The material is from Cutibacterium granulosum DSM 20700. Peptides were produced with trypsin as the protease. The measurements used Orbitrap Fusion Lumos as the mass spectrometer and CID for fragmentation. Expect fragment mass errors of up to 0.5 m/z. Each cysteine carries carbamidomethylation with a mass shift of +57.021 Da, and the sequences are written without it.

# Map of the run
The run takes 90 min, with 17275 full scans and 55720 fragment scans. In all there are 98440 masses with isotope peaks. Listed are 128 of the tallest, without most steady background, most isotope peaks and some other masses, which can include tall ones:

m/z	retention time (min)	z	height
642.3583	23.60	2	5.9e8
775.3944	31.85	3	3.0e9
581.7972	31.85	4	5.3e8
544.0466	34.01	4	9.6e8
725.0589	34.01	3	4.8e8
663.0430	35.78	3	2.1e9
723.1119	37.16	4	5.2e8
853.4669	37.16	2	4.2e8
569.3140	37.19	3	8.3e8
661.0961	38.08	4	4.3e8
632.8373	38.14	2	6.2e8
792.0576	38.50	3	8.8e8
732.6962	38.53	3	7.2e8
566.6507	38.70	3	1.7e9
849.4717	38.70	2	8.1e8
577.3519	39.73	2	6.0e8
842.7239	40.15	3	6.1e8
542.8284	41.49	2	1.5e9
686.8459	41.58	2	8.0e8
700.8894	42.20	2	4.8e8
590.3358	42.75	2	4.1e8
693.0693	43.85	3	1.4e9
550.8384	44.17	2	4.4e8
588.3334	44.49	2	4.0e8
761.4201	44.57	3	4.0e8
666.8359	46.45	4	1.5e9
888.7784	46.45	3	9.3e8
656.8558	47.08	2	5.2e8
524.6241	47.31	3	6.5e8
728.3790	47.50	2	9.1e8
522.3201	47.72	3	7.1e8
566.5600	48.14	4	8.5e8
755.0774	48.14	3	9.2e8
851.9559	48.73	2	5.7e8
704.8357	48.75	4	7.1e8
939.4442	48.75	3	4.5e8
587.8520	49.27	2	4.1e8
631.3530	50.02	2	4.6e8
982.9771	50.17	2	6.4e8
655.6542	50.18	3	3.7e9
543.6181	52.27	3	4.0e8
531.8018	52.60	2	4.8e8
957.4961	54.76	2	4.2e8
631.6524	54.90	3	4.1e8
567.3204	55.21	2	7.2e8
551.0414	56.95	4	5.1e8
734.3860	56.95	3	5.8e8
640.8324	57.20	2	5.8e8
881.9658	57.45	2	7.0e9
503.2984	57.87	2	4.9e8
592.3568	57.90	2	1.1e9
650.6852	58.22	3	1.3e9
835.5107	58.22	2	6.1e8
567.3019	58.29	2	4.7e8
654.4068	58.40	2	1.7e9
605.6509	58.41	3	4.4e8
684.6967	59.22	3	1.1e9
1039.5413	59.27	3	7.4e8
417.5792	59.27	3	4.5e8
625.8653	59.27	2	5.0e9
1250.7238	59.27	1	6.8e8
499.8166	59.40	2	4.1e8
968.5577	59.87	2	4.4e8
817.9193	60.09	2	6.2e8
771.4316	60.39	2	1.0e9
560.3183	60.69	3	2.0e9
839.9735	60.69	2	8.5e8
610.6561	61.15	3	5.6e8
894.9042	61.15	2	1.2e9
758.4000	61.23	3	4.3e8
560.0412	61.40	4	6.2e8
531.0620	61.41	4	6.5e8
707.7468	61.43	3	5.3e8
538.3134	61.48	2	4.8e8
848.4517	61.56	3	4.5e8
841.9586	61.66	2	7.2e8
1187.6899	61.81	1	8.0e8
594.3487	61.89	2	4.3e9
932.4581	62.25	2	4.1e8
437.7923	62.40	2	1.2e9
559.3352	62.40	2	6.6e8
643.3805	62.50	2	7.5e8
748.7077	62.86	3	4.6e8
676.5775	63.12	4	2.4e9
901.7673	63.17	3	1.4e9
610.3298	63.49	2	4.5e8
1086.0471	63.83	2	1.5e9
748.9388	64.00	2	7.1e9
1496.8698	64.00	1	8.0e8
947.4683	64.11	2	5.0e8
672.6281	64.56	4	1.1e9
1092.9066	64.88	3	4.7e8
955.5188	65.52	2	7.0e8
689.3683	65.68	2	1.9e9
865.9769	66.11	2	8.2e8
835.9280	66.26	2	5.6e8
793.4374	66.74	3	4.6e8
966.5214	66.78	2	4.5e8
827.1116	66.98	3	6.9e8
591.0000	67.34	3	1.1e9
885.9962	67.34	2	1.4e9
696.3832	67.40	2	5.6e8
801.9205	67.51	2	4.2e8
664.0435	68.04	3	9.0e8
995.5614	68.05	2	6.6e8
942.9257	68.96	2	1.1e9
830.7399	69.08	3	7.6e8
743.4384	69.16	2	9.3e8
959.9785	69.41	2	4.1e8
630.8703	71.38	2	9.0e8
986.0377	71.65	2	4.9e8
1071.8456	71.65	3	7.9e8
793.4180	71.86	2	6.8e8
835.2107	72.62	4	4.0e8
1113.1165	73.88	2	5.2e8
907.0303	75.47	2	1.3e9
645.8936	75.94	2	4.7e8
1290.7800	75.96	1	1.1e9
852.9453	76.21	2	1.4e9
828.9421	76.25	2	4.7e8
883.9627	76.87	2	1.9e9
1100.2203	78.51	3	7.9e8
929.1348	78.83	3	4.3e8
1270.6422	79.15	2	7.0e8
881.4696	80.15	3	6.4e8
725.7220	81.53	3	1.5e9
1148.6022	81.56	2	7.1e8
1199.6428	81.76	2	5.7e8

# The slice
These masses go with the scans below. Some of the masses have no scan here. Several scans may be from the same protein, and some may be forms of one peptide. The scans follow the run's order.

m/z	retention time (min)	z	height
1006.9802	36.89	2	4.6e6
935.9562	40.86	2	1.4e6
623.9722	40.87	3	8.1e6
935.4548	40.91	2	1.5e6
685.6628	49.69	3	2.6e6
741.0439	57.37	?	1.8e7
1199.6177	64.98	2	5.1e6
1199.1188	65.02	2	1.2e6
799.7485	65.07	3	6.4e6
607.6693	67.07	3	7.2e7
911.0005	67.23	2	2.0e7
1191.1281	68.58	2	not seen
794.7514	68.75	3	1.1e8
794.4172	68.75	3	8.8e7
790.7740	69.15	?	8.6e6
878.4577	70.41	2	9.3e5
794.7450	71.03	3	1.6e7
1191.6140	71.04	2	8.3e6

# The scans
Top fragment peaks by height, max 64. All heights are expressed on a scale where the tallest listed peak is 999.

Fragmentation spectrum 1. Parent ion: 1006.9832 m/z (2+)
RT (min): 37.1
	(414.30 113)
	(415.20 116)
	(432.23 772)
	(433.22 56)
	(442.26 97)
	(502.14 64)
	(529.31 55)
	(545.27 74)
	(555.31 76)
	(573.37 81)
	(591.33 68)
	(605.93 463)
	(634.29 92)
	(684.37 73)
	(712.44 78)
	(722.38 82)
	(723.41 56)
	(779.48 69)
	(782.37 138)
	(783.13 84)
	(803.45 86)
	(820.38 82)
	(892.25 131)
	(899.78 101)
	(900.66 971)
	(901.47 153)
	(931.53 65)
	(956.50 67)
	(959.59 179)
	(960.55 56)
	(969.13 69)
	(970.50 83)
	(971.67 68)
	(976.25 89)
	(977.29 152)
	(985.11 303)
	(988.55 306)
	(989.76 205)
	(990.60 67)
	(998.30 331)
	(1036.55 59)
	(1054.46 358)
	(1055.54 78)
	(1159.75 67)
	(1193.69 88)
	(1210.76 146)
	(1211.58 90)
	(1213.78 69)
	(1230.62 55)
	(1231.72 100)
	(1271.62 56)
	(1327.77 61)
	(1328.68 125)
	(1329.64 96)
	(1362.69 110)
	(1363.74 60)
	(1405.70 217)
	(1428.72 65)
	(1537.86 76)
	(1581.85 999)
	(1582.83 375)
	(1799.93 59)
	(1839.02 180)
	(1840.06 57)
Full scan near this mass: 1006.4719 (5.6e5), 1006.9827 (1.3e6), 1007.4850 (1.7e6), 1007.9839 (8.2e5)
Fragment annotation:
432.23 → y_3 +QER
634.29 → y_5 +SD
820.38 → y_6 +W
1054.46 → y_8 +PH
1210.76 → y_9 +R
605.93 → y_9++
956.50 → y_16++
591.33 → b_6
803.45 → b_8 +PD
959.59 → b_9 +R
1193.69 → b_11 +PH
1581.85 → b_14 +WSD
1839.02 → b_16 +QE
414.30 → y_3-H2O
415.20 → y_3-NH3
529.31 → y_4-H2O
1036.55 → y_8-H2O
1405.70 → y_11-NH3
573.37 → b_6-H2O
1362.69 → b_12-NH3
931.53 → a_9
998.30 → precursor-H2O++
433.22 → y_3 isotope
960.55 → b_9 isotope
1055.54 → y_8 isotope
1211.58 → y_9 isotope
1363.74 → b_12-NH3 isotope
1582.83 → b_14 isotope
1840.06 → b_16 isotope
Suggested sequence: TLSFAAPDRPHWSDQER, probability 99%
Source protein: branched-chain-amino-acid transaminase (H641_02443, U1FEV9)

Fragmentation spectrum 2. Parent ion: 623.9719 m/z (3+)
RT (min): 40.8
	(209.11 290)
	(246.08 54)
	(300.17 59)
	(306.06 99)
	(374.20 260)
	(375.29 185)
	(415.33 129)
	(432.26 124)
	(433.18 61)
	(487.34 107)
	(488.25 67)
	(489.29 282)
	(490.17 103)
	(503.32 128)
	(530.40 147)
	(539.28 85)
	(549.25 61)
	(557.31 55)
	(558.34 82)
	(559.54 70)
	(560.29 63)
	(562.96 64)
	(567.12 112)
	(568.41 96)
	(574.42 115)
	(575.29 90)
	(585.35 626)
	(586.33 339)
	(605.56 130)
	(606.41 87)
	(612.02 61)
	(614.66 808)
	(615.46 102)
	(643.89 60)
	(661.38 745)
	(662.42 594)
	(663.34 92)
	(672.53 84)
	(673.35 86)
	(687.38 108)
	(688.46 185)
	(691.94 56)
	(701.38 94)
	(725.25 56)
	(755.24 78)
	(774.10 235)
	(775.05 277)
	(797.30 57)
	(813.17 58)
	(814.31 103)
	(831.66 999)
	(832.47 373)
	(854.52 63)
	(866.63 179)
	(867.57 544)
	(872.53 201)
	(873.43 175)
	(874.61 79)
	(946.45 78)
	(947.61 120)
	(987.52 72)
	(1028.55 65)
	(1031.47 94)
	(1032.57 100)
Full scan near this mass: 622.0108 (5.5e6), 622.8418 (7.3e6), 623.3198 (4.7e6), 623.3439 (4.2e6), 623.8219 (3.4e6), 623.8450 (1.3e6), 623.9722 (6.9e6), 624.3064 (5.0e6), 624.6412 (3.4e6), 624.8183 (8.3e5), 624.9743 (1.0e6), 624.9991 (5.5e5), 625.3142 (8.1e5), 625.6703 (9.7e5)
Fragment annotation:
246.08 → y_2 +AR
489.29 → y_4 +EN
701.38 → y_6 +PD
774.10 → y_13++
831.66 → y_14++ +D
209.11 → b_2 +HA
567.12 → b_6
585.35 → b_10++
813.17 → b_14++
987.52 → y_8-NH3
306.06 → b_3-H2O
549.25 → b_6-H2O
539.28 → a_6
490.17 → y_4 isotope
Suggested sequence: HADGSVWLFRPDENAR, probability 99%
Source protein: branched-chain-amino-acid transaminase (H641_02443, U1FEV9)

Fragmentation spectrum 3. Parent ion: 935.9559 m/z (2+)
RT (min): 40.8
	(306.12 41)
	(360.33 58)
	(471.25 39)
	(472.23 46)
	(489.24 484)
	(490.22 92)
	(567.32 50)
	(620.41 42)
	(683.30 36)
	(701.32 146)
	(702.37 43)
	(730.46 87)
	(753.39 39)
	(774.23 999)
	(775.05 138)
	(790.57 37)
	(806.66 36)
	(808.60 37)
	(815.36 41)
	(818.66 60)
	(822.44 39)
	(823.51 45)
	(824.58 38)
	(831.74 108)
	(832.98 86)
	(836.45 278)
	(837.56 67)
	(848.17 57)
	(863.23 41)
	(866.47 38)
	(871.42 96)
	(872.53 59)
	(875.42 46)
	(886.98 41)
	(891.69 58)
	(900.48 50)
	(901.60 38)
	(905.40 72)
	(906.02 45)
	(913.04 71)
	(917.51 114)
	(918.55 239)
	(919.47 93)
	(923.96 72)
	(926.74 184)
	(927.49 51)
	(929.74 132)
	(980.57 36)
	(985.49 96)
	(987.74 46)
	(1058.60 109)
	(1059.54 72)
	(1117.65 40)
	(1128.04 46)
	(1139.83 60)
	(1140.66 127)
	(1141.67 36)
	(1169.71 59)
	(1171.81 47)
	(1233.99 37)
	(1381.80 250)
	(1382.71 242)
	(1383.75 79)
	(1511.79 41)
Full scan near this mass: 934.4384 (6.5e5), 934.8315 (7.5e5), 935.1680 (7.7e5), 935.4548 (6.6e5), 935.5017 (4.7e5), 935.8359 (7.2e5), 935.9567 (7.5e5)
Fragment annotation:
360.33 → y_3 +NAR
489.24 → y_4 +E
701.32 → y_6 +PD
1117.65 → y_9 +LFR
774.23 → y_13++
831.74 → y_14++ +D
567.32 → b_6
753.39 → b_7 +W
866.47 → b_8 +L
1169.71 → b_10 +FR
1381.80 → b_12 +PD
471.25 → y_4-H2O
472.23 → y_4-NH3
683.30 → y_6-H2O
306.12 → b_3-H2O
985.49 → a_9
926.74 → precursor-H2O++
490.22 → y_4 isotope
702.37 → y_6 isotope
1382.71 → b_12 isotope
Suggested sequence: HADGSVWLFRPDENAR isolated at M+1, probability 99%
Source protein: branched-chain-amino-acid transaminase (H641_02443, U1FEV9)

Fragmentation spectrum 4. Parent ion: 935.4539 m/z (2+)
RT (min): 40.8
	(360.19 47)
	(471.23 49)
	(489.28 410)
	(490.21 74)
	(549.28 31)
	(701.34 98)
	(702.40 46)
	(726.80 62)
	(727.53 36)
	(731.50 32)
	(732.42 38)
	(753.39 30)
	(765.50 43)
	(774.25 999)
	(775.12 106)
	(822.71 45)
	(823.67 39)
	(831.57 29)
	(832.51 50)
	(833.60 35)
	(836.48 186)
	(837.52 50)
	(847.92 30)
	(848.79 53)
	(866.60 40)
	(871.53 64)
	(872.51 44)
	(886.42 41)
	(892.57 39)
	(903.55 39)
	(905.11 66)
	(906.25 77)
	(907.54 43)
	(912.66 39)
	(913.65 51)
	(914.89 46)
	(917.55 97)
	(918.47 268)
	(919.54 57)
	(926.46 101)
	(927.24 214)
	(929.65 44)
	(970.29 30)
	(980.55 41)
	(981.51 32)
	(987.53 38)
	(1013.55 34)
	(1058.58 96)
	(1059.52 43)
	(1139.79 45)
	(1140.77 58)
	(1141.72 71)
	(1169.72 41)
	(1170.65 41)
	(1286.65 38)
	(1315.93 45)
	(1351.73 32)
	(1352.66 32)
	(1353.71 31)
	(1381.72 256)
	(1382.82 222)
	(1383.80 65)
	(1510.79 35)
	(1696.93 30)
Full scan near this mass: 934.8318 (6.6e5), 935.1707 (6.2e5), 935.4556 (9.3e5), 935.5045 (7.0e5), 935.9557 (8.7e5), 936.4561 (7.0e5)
Same neutral mass as scan 2, in a different charge state and at about the same time. The peaks in common include scan 2's y_4, y_6, y_13++ and y_14++.
Fragment annotation:
360.19 → y_3 +NAR
489.28 → y_4 +E
701.34 → y_6 +PD
774.25 → y_13++
831.57 → y_14++ +D
753.39 → b_7
866.60 → b_8 +L
1013.55 → b_9 +F
1169.72 → b_10 +R
1381.72 → b_12 +PD
1510.79 → b_13 +E
471.23 → y_4-H2O
987.53 → y_8-NH3
1286.65 → y_10-NH3
549.28 → b_6-H2O
926.46 → precursor-H2O++
490.21 → y_4 isotope
702.40 → y_6 isotope
1382.82 → b_12 isotope
Suggested sequence: HADGSVWLFRPDENAR, probability 99%
Source protein: branched-chain-amino-acid transaminase (H641_02443, U1FEV9)

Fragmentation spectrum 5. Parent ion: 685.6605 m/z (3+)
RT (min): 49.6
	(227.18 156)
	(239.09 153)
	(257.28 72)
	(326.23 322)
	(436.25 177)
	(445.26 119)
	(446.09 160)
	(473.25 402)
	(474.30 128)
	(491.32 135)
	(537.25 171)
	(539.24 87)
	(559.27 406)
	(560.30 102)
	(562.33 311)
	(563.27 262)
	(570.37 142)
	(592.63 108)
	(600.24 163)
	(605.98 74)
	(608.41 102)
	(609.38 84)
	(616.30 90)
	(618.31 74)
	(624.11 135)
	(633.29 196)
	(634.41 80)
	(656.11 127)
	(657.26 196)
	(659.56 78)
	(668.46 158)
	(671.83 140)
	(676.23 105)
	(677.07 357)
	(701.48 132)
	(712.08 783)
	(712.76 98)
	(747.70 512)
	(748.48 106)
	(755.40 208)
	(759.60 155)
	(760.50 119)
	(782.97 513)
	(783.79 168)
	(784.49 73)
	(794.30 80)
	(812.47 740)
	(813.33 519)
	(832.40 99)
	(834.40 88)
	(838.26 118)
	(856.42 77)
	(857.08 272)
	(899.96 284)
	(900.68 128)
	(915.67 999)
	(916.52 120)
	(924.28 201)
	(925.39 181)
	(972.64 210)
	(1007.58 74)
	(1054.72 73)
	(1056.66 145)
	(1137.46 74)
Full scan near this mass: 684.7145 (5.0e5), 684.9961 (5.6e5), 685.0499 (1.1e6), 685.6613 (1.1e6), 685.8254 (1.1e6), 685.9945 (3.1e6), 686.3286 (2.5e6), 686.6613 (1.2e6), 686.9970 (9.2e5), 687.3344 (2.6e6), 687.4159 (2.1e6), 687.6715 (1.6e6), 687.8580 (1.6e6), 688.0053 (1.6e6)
Compared with scan 1, this peptide measures about 42.01 Da heavier. Recurring here: scan 1's y_8 and y_9++. Moved by the same mass: that scan's b_6 to 633.29.
Fragment annotation:
1054.72 → y_8
605.98 → y_9++ +R
712.08 → y_11++ +PD
747.70 → y_12++ +A
782.97 → y_13++ +A
856.42 → y_14++ +F
899.96 → y_15++ +S
257.28 → b_2 +(ac)-TL
491.32 → b_4 +SF
562.33 → b_5 +A
633.29 → b_6 +A
618.31 → b_11++
812.47 → b_14++ +WSD
239.09 → b_2-H2O
326.23 → b_3-H2O
473.25 → b_4-H2O
474.30 → b_4-H2O isotope
Suggested sequence: (ac)-TLSFAAPDRPHWSDQER, probability 99%
Source protein: branched-chain-amino-acid transaminase (H641_02443, U1FEV9)

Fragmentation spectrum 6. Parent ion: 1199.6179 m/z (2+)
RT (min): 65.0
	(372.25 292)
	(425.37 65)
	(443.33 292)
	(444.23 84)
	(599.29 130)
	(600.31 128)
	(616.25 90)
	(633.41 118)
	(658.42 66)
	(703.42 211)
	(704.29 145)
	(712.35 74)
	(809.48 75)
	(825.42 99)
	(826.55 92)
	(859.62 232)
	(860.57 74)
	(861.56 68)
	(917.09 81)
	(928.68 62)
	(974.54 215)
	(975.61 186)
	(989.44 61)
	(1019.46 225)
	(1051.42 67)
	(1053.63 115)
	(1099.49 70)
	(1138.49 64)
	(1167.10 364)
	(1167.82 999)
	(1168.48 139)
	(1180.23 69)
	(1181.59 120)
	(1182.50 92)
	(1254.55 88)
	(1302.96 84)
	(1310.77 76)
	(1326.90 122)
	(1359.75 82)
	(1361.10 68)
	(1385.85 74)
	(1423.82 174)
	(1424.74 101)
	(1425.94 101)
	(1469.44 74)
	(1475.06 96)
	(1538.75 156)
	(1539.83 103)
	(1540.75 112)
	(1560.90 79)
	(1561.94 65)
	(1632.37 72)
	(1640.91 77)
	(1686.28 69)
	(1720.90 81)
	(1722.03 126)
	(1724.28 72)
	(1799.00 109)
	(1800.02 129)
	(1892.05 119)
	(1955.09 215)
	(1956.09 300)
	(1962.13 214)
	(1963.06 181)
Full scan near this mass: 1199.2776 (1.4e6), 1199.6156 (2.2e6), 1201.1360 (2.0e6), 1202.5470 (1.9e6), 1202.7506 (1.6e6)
Fragment annotation:
372.25 → y_4
443.33 → y_5 +A
599.29 → y_7 +GV
859.62 → y_9 +FL
974.54 → y_10 +D
633.41 → b_5
1423.82 → b_12
1538.75 → b_13 +D
1799.00 → b_15 +FL
928.68 → b_16++ +G
1955.09 → b_17 +V
425.37 → y_5-H2O
825.42 → y_16-H2O++
616.25 → b_5-NH3
444.23 → y_5 isotope
860.57 → y_9 isotope
1424.74 → b_12 isotope
1539.83 → b_13 isotope
1800.02 → b_15 isotope
1956.09 → b_17 isotope
Suggested sequence: SLYLRPVM(ox)FANDDFLGVAPAGK isolated at M+1, probability 85%
Source protein: branched-chain-amino-acid transaminase (H641_02443, U1FEV9)

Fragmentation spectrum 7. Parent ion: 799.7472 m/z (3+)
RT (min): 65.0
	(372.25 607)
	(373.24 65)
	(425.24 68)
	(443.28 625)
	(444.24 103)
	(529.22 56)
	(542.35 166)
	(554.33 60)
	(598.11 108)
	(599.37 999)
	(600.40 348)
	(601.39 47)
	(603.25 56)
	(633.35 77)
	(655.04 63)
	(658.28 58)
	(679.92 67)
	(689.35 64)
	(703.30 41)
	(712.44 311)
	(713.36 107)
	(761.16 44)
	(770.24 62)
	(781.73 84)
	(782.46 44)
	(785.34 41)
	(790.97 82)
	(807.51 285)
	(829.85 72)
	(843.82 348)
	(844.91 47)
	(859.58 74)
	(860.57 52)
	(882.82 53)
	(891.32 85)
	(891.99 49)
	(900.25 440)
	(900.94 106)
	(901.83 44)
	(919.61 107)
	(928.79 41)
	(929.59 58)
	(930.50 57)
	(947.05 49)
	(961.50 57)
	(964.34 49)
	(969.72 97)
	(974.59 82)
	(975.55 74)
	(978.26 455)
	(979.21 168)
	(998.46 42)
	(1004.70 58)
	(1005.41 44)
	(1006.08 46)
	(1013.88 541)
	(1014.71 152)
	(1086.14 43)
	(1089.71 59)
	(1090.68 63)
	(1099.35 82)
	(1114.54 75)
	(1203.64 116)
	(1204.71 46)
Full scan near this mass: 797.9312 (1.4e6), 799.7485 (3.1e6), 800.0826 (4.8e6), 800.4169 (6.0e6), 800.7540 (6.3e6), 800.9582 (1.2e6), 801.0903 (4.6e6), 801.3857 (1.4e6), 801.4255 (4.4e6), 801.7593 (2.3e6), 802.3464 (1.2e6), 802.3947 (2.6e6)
Fragment annotation:
372.25 → y_4
443.28 → y_5 +A
542.35 → y_6 +V
599.37 → y_7 +G
712.44 → y_8 +L
859.58 → y_9 +F
974.59 → y_10 +D
1089.71 → y_11 +D
1203.64 → y_12 +N
1099.35 → y_20++
633.35 → b_5
598.11 → b_10++
655.04 → b_11++ +N
843.82 → b_14++ +DDF
900.25 → b_15++ +L
978.26 → b_17++ +GV
1013.88 → b_18++ +A
425.24 → y_5-H2O
919.61 → b_16-H2O++
373.24 → y_4 isotope
444.24 → y_5 isotope
600.40 → y_7 isotope
713.36 → y_8 isotope
860.57 → y_9 isotope
1204.71 → y_12 isotope
Suggested sequence: SLYLRPVM(ox)FANDDFLGVAPAGK, probability 99%
Source protein: branched-chain-amino-acid transaminase (H641_02443, U1FEV9)

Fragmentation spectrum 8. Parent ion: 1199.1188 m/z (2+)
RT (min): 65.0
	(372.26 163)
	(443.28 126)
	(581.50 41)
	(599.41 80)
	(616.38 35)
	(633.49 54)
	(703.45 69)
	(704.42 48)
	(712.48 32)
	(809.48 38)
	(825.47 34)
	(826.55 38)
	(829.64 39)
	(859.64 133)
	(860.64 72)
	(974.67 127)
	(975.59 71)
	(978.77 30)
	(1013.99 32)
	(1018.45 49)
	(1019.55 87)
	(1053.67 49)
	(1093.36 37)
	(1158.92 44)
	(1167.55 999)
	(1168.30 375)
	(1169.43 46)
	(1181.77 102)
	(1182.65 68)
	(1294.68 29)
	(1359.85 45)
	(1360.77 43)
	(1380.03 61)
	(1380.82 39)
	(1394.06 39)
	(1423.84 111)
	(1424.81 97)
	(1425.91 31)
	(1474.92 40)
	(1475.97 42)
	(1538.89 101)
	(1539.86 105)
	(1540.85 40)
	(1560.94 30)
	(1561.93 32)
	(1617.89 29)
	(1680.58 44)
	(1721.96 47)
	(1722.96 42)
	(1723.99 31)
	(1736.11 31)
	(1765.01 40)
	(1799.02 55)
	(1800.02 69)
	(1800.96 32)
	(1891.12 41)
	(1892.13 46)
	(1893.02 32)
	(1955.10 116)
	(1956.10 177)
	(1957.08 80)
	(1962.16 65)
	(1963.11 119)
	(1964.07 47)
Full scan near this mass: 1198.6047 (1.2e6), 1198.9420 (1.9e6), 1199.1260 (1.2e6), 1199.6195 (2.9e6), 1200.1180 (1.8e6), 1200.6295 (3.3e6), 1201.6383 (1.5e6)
The same neutral mass as scan 7, at another charge and at about the same time. Shared peaks include scan 7's b_5, y_4, y_5, y_7, y_9 and y_10.
Fragment annotation:
372.26 → y_4
443.28 → y_5 +A
599.41 → y_7 +GV
859.64 → y_9 +FL
974.67 → y_10 +D
1765.01 → y_17
633.49 → b_5
829.64 → b_7 +PV
1423.84 → b_12
1538.89 → b_13 +D
1799.02 → b_15 +FL
1955.10 → b_17 +GV
581.50 → y_7-H2O
616.38 → b_5-NH3
860.64 → y_9 isotope
975.59 → y_10 isotope
1424.81 → b_12 isotope
1539.86 → b_13 isotope
1800.02 → b_15 isotope
Suggested sequence: SLYLRPVM(ox)FANDDFLGVAPAGK, probability 90%
Source protein: branched-chain-amino-acid transaminase (H641_02443, U1FEV9)

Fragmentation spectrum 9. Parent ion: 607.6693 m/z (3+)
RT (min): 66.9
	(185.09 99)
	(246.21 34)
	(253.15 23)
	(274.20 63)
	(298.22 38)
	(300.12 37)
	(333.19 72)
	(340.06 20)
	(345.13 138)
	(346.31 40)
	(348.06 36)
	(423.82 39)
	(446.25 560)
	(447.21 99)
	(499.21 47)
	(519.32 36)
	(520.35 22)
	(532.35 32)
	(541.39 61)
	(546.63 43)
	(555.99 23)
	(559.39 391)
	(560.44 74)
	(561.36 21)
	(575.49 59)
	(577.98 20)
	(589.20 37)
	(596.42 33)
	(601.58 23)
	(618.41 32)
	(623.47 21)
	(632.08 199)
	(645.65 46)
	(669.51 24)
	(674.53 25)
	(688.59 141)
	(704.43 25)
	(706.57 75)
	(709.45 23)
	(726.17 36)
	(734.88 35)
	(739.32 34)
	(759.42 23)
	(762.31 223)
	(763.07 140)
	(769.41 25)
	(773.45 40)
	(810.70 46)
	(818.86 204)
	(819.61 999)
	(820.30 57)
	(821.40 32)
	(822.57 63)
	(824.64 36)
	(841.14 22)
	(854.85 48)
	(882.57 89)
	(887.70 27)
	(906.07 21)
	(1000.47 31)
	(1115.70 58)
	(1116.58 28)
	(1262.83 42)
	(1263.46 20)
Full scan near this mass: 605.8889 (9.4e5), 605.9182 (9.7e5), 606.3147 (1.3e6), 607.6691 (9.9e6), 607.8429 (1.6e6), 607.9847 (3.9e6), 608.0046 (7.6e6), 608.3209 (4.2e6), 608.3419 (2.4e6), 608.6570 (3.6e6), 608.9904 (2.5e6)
Fragment annotation:
274.20 → y_2 +VR
345.13 → y_3 +A
446.25 → y_4 +T
559.39 → y_5 +L
706.57 → y_6 +F
762.31 → y_13++
818.86 → y_14++ +L
185.09 → b_2 +LA
298.22 → b_3 +L
532.35 → b_5 +PH
1000.47 → b_9
1115.70 → b_10 +D
1262.83 → b_11 +F
632.08 → b_11++
688.59 → b_12++ +L
541.39 → y_5-H2O
447.21 → y_4 isotope
560.44 → y_5 isotope
1116.58 → b_10 isotope
Suggested sequence: LALPHLPEEDFLTAVR, probability 99%
Source protein: branched-chain-amino-acid transaminase (H641_02443, U1FEV9)

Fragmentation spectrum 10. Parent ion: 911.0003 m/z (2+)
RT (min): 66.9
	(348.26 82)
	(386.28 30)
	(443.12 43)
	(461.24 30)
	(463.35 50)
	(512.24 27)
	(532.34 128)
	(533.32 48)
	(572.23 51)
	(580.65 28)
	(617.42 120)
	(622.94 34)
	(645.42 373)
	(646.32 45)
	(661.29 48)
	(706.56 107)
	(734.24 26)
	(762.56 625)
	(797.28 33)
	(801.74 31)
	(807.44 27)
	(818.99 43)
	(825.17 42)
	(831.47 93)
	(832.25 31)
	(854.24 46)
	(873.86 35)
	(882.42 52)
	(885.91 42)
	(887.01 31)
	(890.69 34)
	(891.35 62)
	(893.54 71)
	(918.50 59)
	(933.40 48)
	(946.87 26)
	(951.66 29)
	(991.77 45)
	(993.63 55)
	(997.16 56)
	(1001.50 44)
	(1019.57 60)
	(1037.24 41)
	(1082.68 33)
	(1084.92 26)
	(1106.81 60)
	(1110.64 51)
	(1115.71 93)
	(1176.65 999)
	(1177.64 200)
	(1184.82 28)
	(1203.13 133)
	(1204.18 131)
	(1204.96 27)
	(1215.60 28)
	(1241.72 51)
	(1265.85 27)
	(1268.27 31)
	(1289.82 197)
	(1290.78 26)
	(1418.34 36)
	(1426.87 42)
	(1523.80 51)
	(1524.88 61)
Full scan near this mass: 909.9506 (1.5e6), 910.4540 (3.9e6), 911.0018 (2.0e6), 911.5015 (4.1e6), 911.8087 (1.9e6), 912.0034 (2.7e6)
Same neutral mass as scan 9, at another charge and at about the same time. Shared peaks include scan 9's b_5, b_10, y_6, y_13++ and y_14++.
Fragment annotation:
706.56 → y_6
1176.65 → y_10
1289.82 → y_11 +L
1426.87 → y_12 +H
1523.80 → y_13 +P
762.56 → y_13++
818.99 → y_14++ +L
532.34 → b_5
645.42 → b_6 +L
1115.71 → b_10
617.42 → a_6
533.32 → b_5 isotope
646.32 → b_6 isotope
1177.64 → y_10 isotope
1290.78 → y_11 isotope
Suggested sequence: LALPHLPEEDFLTAVR, probability 90%
Source protein: branched-chain-amino-acid transaminase (H641_02443, U1FEV9)

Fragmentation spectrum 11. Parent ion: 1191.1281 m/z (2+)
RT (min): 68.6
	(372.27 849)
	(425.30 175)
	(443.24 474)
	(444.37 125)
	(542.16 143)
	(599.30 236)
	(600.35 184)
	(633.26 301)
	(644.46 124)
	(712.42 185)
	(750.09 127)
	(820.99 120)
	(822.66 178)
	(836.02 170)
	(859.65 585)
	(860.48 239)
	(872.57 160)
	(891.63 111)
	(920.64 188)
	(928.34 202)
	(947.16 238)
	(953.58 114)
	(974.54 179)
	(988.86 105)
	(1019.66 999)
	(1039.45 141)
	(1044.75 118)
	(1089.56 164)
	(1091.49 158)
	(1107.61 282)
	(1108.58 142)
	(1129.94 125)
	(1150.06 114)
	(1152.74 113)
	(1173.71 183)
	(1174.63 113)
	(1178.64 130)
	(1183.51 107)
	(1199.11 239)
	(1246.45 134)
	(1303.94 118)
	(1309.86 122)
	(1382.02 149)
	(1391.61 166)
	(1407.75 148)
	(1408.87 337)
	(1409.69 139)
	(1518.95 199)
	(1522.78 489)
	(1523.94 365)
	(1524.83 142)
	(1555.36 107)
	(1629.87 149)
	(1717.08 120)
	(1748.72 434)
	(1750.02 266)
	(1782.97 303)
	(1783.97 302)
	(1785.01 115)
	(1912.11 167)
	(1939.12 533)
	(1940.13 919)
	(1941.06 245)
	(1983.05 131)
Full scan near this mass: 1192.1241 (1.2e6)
Relative to scan 7, this peptide measures about 15.98 Da lighter. The peaks in common include scan 7's b_5, y_4, y_5, y_6, y_7, y_9 and y_10.
Fragment annotation:
372.27 → y_4
443.24 → y_5 +A
542.16 → y_6 +V
599.30 → y_7 +G
859.65 → y_9 +FL
974.54 → y_10 +D
1748.72 → y_17
633.26 → b_5
1107.61 → b_9
1178.64 → b_10 +A
1407.75 → b_12 +ND
1522.78 → b_13 +D
1782.97 → b_15 +FL
920.64 → b_16++ +G
1939.12 → b_17 +V
425.30 → y_5-H2O
712.42 → y_8 or b_6-H2O
1089.56 → y_11 or b_9-H2O
444.37 → y_5 isotope
860.48 → y_9 isotope
1108.58 → b_9 isotope
1523.94 → b_13 isotope
1783.97 → b_15 isotope
Suggested sequence: SLYLRPVMFANDDFLGVAPAGK, probability 99%
Source protein: branched-chain-amino-acid transaminase (H641_02443, U1FEV9)

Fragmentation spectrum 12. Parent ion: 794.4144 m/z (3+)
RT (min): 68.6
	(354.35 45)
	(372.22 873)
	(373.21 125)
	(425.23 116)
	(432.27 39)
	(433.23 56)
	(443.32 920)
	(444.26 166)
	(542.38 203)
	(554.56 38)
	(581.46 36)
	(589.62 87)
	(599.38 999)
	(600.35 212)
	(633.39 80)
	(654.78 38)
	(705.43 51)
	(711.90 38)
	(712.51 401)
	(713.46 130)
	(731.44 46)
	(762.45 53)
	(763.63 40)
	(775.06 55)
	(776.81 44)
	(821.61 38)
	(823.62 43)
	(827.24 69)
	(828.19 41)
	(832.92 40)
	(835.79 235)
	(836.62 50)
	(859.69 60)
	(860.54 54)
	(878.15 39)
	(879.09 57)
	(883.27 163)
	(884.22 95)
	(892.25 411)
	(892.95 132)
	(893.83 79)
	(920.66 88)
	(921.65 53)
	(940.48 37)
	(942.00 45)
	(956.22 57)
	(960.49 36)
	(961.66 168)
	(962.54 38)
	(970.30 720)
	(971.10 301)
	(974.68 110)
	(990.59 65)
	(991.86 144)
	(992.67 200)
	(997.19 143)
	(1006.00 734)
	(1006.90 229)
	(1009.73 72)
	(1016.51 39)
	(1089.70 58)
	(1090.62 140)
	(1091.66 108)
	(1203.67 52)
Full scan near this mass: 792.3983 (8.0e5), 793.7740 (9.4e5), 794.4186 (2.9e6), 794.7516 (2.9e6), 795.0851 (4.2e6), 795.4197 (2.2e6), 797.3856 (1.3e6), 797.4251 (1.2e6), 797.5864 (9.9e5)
The same neutral mass as scan 11, at another charge and at about the same time. Recurring here: scan 11's b_5, b_16++, y_4, y_5, y_6, y_7, y_9 and y_10.
Fragment annotation:
372.22 → y_4
443.32 → y_5 +A
542.38 → y_6 +V
599.38 → y_7 +G
712.51 → y_8 +L
859.69 → y_9 +F
974.68 → y_10 +D
1203.67 → y_12 +ND
1009.73 → y_19++
633.39 → b_5
960.49 → b_8 +PVM
835.79 → b_14++
892.25 → b_15++ +L
920.66 → b_16++ +G
970.30 → b_17++ +V
1006.00 → b_18++ +A
354.35 → y_4-H2O
425.23 → y_5-H2O
1090.62 → b_9-NH3
883.27 → b_15-H2O++
373.21 → y_4 isotope
444.26 → y_5 isotope
600.35 → y_7 isotope
1091.66 → b_9-NH3 isotope
Suggested sequence: SLYLRPVMFANDDFLGVAPAGK, probability 99%
Source protein: branched-chain-amino-acid transaminase (H641_02443, U1FEV9)

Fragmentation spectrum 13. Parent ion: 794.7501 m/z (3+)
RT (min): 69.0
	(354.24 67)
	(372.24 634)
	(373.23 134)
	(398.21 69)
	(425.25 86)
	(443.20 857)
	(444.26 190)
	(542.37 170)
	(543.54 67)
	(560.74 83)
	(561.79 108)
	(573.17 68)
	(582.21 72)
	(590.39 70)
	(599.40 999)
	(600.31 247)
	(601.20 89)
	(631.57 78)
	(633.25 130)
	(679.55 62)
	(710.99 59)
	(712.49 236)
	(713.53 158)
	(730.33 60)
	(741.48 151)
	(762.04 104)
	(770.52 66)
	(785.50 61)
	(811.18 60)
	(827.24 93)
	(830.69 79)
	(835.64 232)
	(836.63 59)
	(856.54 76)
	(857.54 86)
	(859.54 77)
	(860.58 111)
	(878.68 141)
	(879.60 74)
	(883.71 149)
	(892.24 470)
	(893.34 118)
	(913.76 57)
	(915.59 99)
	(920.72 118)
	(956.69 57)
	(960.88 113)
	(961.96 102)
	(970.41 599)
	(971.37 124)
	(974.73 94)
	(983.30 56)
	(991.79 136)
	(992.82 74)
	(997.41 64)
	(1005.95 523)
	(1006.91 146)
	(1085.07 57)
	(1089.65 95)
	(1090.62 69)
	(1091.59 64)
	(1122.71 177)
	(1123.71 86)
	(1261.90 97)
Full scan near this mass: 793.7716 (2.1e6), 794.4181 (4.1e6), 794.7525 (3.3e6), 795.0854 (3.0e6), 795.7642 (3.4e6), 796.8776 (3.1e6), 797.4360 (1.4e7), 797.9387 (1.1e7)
Relative to scan 11, the neutral mass is about 0.99 Da heavier. Shared peaks include scan 11's y_4, y_5, y_6, y_7 and y_9.
Fragment annotation:
372.24 → y_4
443.20 → y_5 +A
542.37 → y_6 +V
599.40 → y_7 +G
712.49 → y_8 +L
859.54 → y_9 +F
730.33 → b_6
892.24 → b_15++
970.41 → b_17++ +GV
1005.95 → b_18++ +A
354.24 → y_4-H2O
425.25 → y_5-H2O
883.71 → b_15-H2O++
827.24 → y_16++ or b_14-H2O++
1089.65 → y_11 or b_9-H2O
373.23 → y_4 isotope
444.26 → y_5 isotope
543.54 → y_6 isotope
600.31 → y_7 isotope
Suggested sequence: SLYLRPVMFAN(deam)DDFLGVAPAGK, probability 55%; SLYLRPVMFANDDFLGVAPAGK isolated at M+1, probability 35%
Deamidation and a 13C precursor both add about 1 Da.
Source protein: branched-chain-amino-acid transaminase (H641_02443, U1FEV9)

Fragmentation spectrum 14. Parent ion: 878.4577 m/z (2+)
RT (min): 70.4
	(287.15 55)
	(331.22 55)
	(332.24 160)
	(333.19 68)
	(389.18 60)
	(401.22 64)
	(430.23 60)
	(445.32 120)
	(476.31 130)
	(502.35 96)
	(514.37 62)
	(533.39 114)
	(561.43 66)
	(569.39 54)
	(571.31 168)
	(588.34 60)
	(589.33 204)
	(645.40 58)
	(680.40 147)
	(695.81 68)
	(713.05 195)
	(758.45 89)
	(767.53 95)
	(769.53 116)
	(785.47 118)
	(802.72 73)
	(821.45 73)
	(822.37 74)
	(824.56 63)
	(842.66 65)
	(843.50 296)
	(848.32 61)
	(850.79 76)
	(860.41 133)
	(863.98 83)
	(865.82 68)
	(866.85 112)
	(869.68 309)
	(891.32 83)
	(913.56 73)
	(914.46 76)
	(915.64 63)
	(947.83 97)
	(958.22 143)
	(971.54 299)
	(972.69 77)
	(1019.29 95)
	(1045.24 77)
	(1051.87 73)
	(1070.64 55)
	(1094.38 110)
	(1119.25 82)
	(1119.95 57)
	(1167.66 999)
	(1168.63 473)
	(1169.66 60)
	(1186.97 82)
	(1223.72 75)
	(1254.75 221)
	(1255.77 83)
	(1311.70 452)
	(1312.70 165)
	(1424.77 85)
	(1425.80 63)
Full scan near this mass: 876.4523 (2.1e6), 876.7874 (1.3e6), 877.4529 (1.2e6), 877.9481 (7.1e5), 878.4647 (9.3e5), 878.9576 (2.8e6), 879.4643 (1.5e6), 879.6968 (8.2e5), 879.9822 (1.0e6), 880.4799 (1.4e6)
Fragment annotation:
331.22 → y_3 +GVR
533.39 → y_5 +SD
680.40 → y_6 +F
843.50 → y_7 +Y
914.46 → y_8 +A
971.54 → y_9 +G
1070.64 → y_10 +V
1167.66 → y_11 +P
1254.75 → y_12 +S
1311.70 → y_13 +G
1424.77 → y_14 +L
713.05 → y_14++
769.53 → y_15++ +I
332.24 → b_3 +FAI
445.32 → b_4 +L
502.35 → b_5 +G
589.33 → b_6 +S
785.47 → b_8 +PV
842.66 → b_9 +G
913.56 → b_10 +A
1223.72 → b_12 +YF
1425.80 → b_14 +SD
571.31 → b_6-H2O
767.53 → b_8-H2O
824.56 → b_9-H2O
561.43 → a_6
869.68 → precursor-H2O++
972.69 → y_9 isotope
1168.63 → y_11 isotope
1255.77 → y_12 isotope
1312.70 → y_13 isotope
Suggested sequence: FAILGSPVGAYFSDGVR, probability 99%
Source protein: branched-chain-amino-acid transaminase (H641_02443, U1FEV9)

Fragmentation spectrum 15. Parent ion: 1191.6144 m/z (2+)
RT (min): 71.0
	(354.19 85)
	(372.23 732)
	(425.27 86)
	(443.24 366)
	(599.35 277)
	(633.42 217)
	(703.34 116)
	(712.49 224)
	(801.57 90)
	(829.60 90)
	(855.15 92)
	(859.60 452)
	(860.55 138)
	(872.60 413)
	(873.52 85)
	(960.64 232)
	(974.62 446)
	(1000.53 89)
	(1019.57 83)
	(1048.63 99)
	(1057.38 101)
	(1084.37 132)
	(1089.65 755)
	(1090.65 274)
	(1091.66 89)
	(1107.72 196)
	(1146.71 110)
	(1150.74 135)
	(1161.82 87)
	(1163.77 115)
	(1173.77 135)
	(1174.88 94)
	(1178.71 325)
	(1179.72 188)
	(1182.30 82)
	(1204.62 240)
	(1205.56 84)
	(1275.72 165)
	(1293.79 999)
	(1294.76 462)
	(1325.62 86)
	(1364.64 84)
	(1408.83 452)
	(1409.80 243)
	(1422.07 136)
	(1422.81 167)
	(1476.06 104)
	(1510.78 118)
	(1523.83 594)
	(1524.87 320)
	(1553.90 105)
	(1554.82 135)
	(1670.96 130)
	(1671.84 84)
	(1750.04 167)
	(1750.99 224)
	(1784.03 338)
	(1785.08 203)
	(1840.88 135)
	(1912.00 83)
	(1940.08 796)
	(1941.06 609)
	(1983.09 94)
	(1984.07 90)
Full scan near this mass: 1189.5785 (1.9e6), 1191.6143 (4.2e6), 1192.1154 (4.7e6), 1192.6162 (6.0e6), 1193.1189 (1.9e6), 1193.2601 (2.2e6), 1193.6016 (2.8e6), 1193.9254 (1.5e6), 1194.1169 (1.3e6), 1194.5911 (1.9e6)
Compared with scan 11, this peptide measures about 0.97 Da heavier. Shared peaks include that scan's b_5, b_9, b_10, y_4, y_5, y_7, y_9 and y_10.
Fragment annotation:
372.23 → y_4
443.24 → y_5 +A
599.35 → y_7 +GV
859.60 → y_9 +FL
974.62 → y_10 +D
1089.65 → y_11 +D
1204.62 → y_12 +N(deam)
1275.72 → y_13 +A
1422.81 → y_14 +F
1553.90 → y_15 +M
1750.04 → y_17 +PV
633.42 → b_5
829.60 → b_7 +PV
960.64 → b_8 +M
1107.72 → b_9 +F
1178.71 → b_10 +A
1293.79 → b_11 +N(deam)
1408.83 → b_12 +D
1523.83 → b_13 +D
1670.96 → b_14 +F
1784.03 → b_15 +L
1840.88 → b_16 +G
1940.08 → b_17 +V
425.27 → y_5-H2O
1161.82 → b_10-NH3
801.57 → a_7
1150.74 → a_10
1983.09 → a_18
712.49 → y_8 or b_6-H2O
860.55 → y_9 isotope
1179.72 → b_10 isotope
1205.56 → y_12 isotope
1294.76 → b_11 isotope
1409.80 → b_12 isotope
1524.87 → b_13 isotope
1671.84 → b_14 isotope
1750.99 → y_17 isotope
1785.08 → b_15 isotope
1941.06 → b_17 isotope
Suggested sequence: SLYLRPVMFAN(deam)DDFLGVAPAGK, probability 99%
Source protein: branched-chain-amino-acid transaminase (H641_02443, U1FEV9)

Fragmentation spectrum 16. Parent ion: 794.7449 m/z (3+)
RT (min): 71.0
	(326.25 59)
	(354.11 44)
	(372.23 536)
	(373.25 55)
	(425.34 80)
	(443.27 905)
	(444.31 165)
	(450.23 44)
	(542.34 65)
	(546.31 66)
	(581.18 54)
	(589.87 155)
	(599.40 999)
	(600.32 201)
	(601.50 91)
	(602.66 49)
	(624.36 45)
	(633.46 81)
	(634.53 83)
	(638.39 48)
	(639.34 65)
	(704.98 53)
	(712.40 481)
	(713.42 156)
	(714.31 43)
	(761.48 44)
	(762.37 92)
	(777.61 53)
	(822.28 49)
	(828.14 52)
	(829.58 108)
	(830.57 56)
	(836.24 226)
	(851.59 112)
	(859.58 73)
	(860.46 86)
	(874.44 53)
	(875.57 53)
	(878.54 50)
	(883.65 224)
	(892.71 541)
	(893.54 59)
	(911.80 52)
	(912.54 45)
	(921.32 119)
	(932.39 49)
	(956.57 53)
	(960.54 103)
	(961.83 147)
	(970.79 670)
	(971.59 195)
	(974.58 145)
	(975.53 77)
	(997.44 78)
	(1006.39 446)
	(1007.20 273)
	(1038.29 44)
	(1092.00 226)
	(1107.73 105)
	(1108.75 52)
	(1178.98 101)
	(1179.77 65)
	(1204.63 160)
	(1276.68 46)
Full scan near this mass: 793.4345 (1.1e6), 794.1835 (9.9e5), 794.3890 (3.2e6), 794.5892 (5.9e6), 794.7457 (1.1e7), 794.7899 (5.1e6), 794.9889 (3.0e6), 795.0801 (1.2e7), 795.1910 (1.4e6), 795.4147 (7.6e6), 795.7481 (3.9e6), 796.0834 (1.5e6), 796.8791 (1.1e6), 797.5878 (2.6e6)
The same neutral mass as scan 15, at another charge and at about the same time. The peaks in common include scan 15's b_8, b_9, y_4, y_5, y_7, y_9, y_10 and y_12.
Fragment annotation:
372.23 → y_4
443.27 → y_5 +A
542.34 → y_6 +V
599.40 → y_7 +G
859.58 → y_9 +FL
974.58 → y_10 +D
1204.63 → y_12 +N(deam)D
777.61 → y_15++ +MFA
875.57 → y_17++ +PV
1092.00 → y_20++ +YLR
633.46 → b_5
829.58 → b_7 +PV
960.54 → b_8 +M
1107.73 → b_9 +F
589.87 → b_10++ +A
704.98 → b_12++ +N(deam)D
762.37 → b_13++ +D
836.24 → b_14++ +F
892.71 → b_15++ +L
921.32 → b_16++ +G
970.79 → b_17++ +V
1006.39 → b_18++ +A
425.34 → y_5-H2O
956.57 → y_10-H2O
1276.68 → b_11-NH3
883.65 → b_15-H2O++
373.25 → y_4 isotope
444.31 → y_5 isotope
600.32 → y_7 isotope
830.57 → b_7 isotope
975.53 → y_10 isotope
1108.75 → b_9 isotope
Suggested sequence: SLYLRPVMFAN(deam)DDFLGVAPAGK, probability 95%
Source protein: branched-chain-amino-acid transaminase (H641_02443, U1FEV9)

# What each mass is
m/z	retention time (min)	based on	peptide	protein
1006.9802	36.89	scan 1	TLSFAAPDRPHWSDQER	branched-chain-amino-acid transaminase (U1FEV9)
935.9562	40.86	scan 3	HADGSVWLFRPDENAR isolated at M+1	branched-chain-amino-acid transaminase (U1FEV9)
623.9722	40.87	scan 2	HADGSVWLFRPDENAR	branched-chain-amino-acid transaminase (U1FEV9)
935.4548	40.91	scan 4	HADGSVWLFRPDENAR	branched-chain-amino-acid transaminase (U1FEV9)
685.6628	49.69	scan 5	(ac)-TLSFAAPDRPHWSDQER	branched-chain-amino-acid transaminase (U1FEV9)
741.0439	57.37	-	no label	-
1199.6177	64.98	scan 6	SLYLRPVM(ox)FANDDFLGVAPAGK isolated at M+1	branched-chain-amino-acid transaminase (U1FEV9)
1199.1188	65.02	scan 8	SLYLRPVM(ox)FANDDFLGVAPAGK	branched-chain-amino-acid transaminase (U1FEV9)
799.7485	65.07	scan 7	SLYLRPVM(ox)FANDDFLGVAPAGK	branched-chain-amino-acid transaminase (U1FEV9)
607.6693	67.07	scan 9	LALPHLPEEDFLTAVR	branched-chain-amino-acid transaminase (U1FEV9)
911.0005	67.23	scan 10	LALPHLPEEDFLTAVR	branched-chain-amino-acid transaminase (U1FEV9)
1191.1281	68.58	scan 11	SLYLRPVMFANDDFLGVAPAGK	branched-chain-amino-acid transaminase (U1FEV9)
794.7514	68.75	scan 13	SLYLRPVMFAN(deam)DDFLGVAPAGK (uncertain)	branched-chain-amino-acid transaminase (U1FEV9)
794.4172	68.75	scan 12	SLYLRPVMFANDDFLGVAPAGK	branched-chain-amino-acid transaminase (U1FEV9)
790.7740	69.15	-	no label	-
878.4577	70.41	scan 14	FAILGSPVGAYFSDGVR	branched-chain-amino-acid transaminase (U1FEV9)
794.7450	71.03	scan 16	SLYLRPVMFAN(deam)DDFLGVAPAGK	branched-chain-amino-acid transaminase (U1FEV9)
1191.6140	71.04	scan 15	SLYLRPVMFAN(deam)DDFLGVAPAGK	branched-chain-amino-acid transaminase (U1FEV9)

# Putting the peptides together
- Scans 1, 2, 3, 4, 5, 6, 7, 8, 9, 10, 11, 12, 13, 14, 15 and 16: 5 peptides of branched-chain-amino-acid transaminase (H641_02443, U1FEV9). These scans cover residues 5-21, 89-104, 113-128, 147-168 and 171-187 of its 369 residues.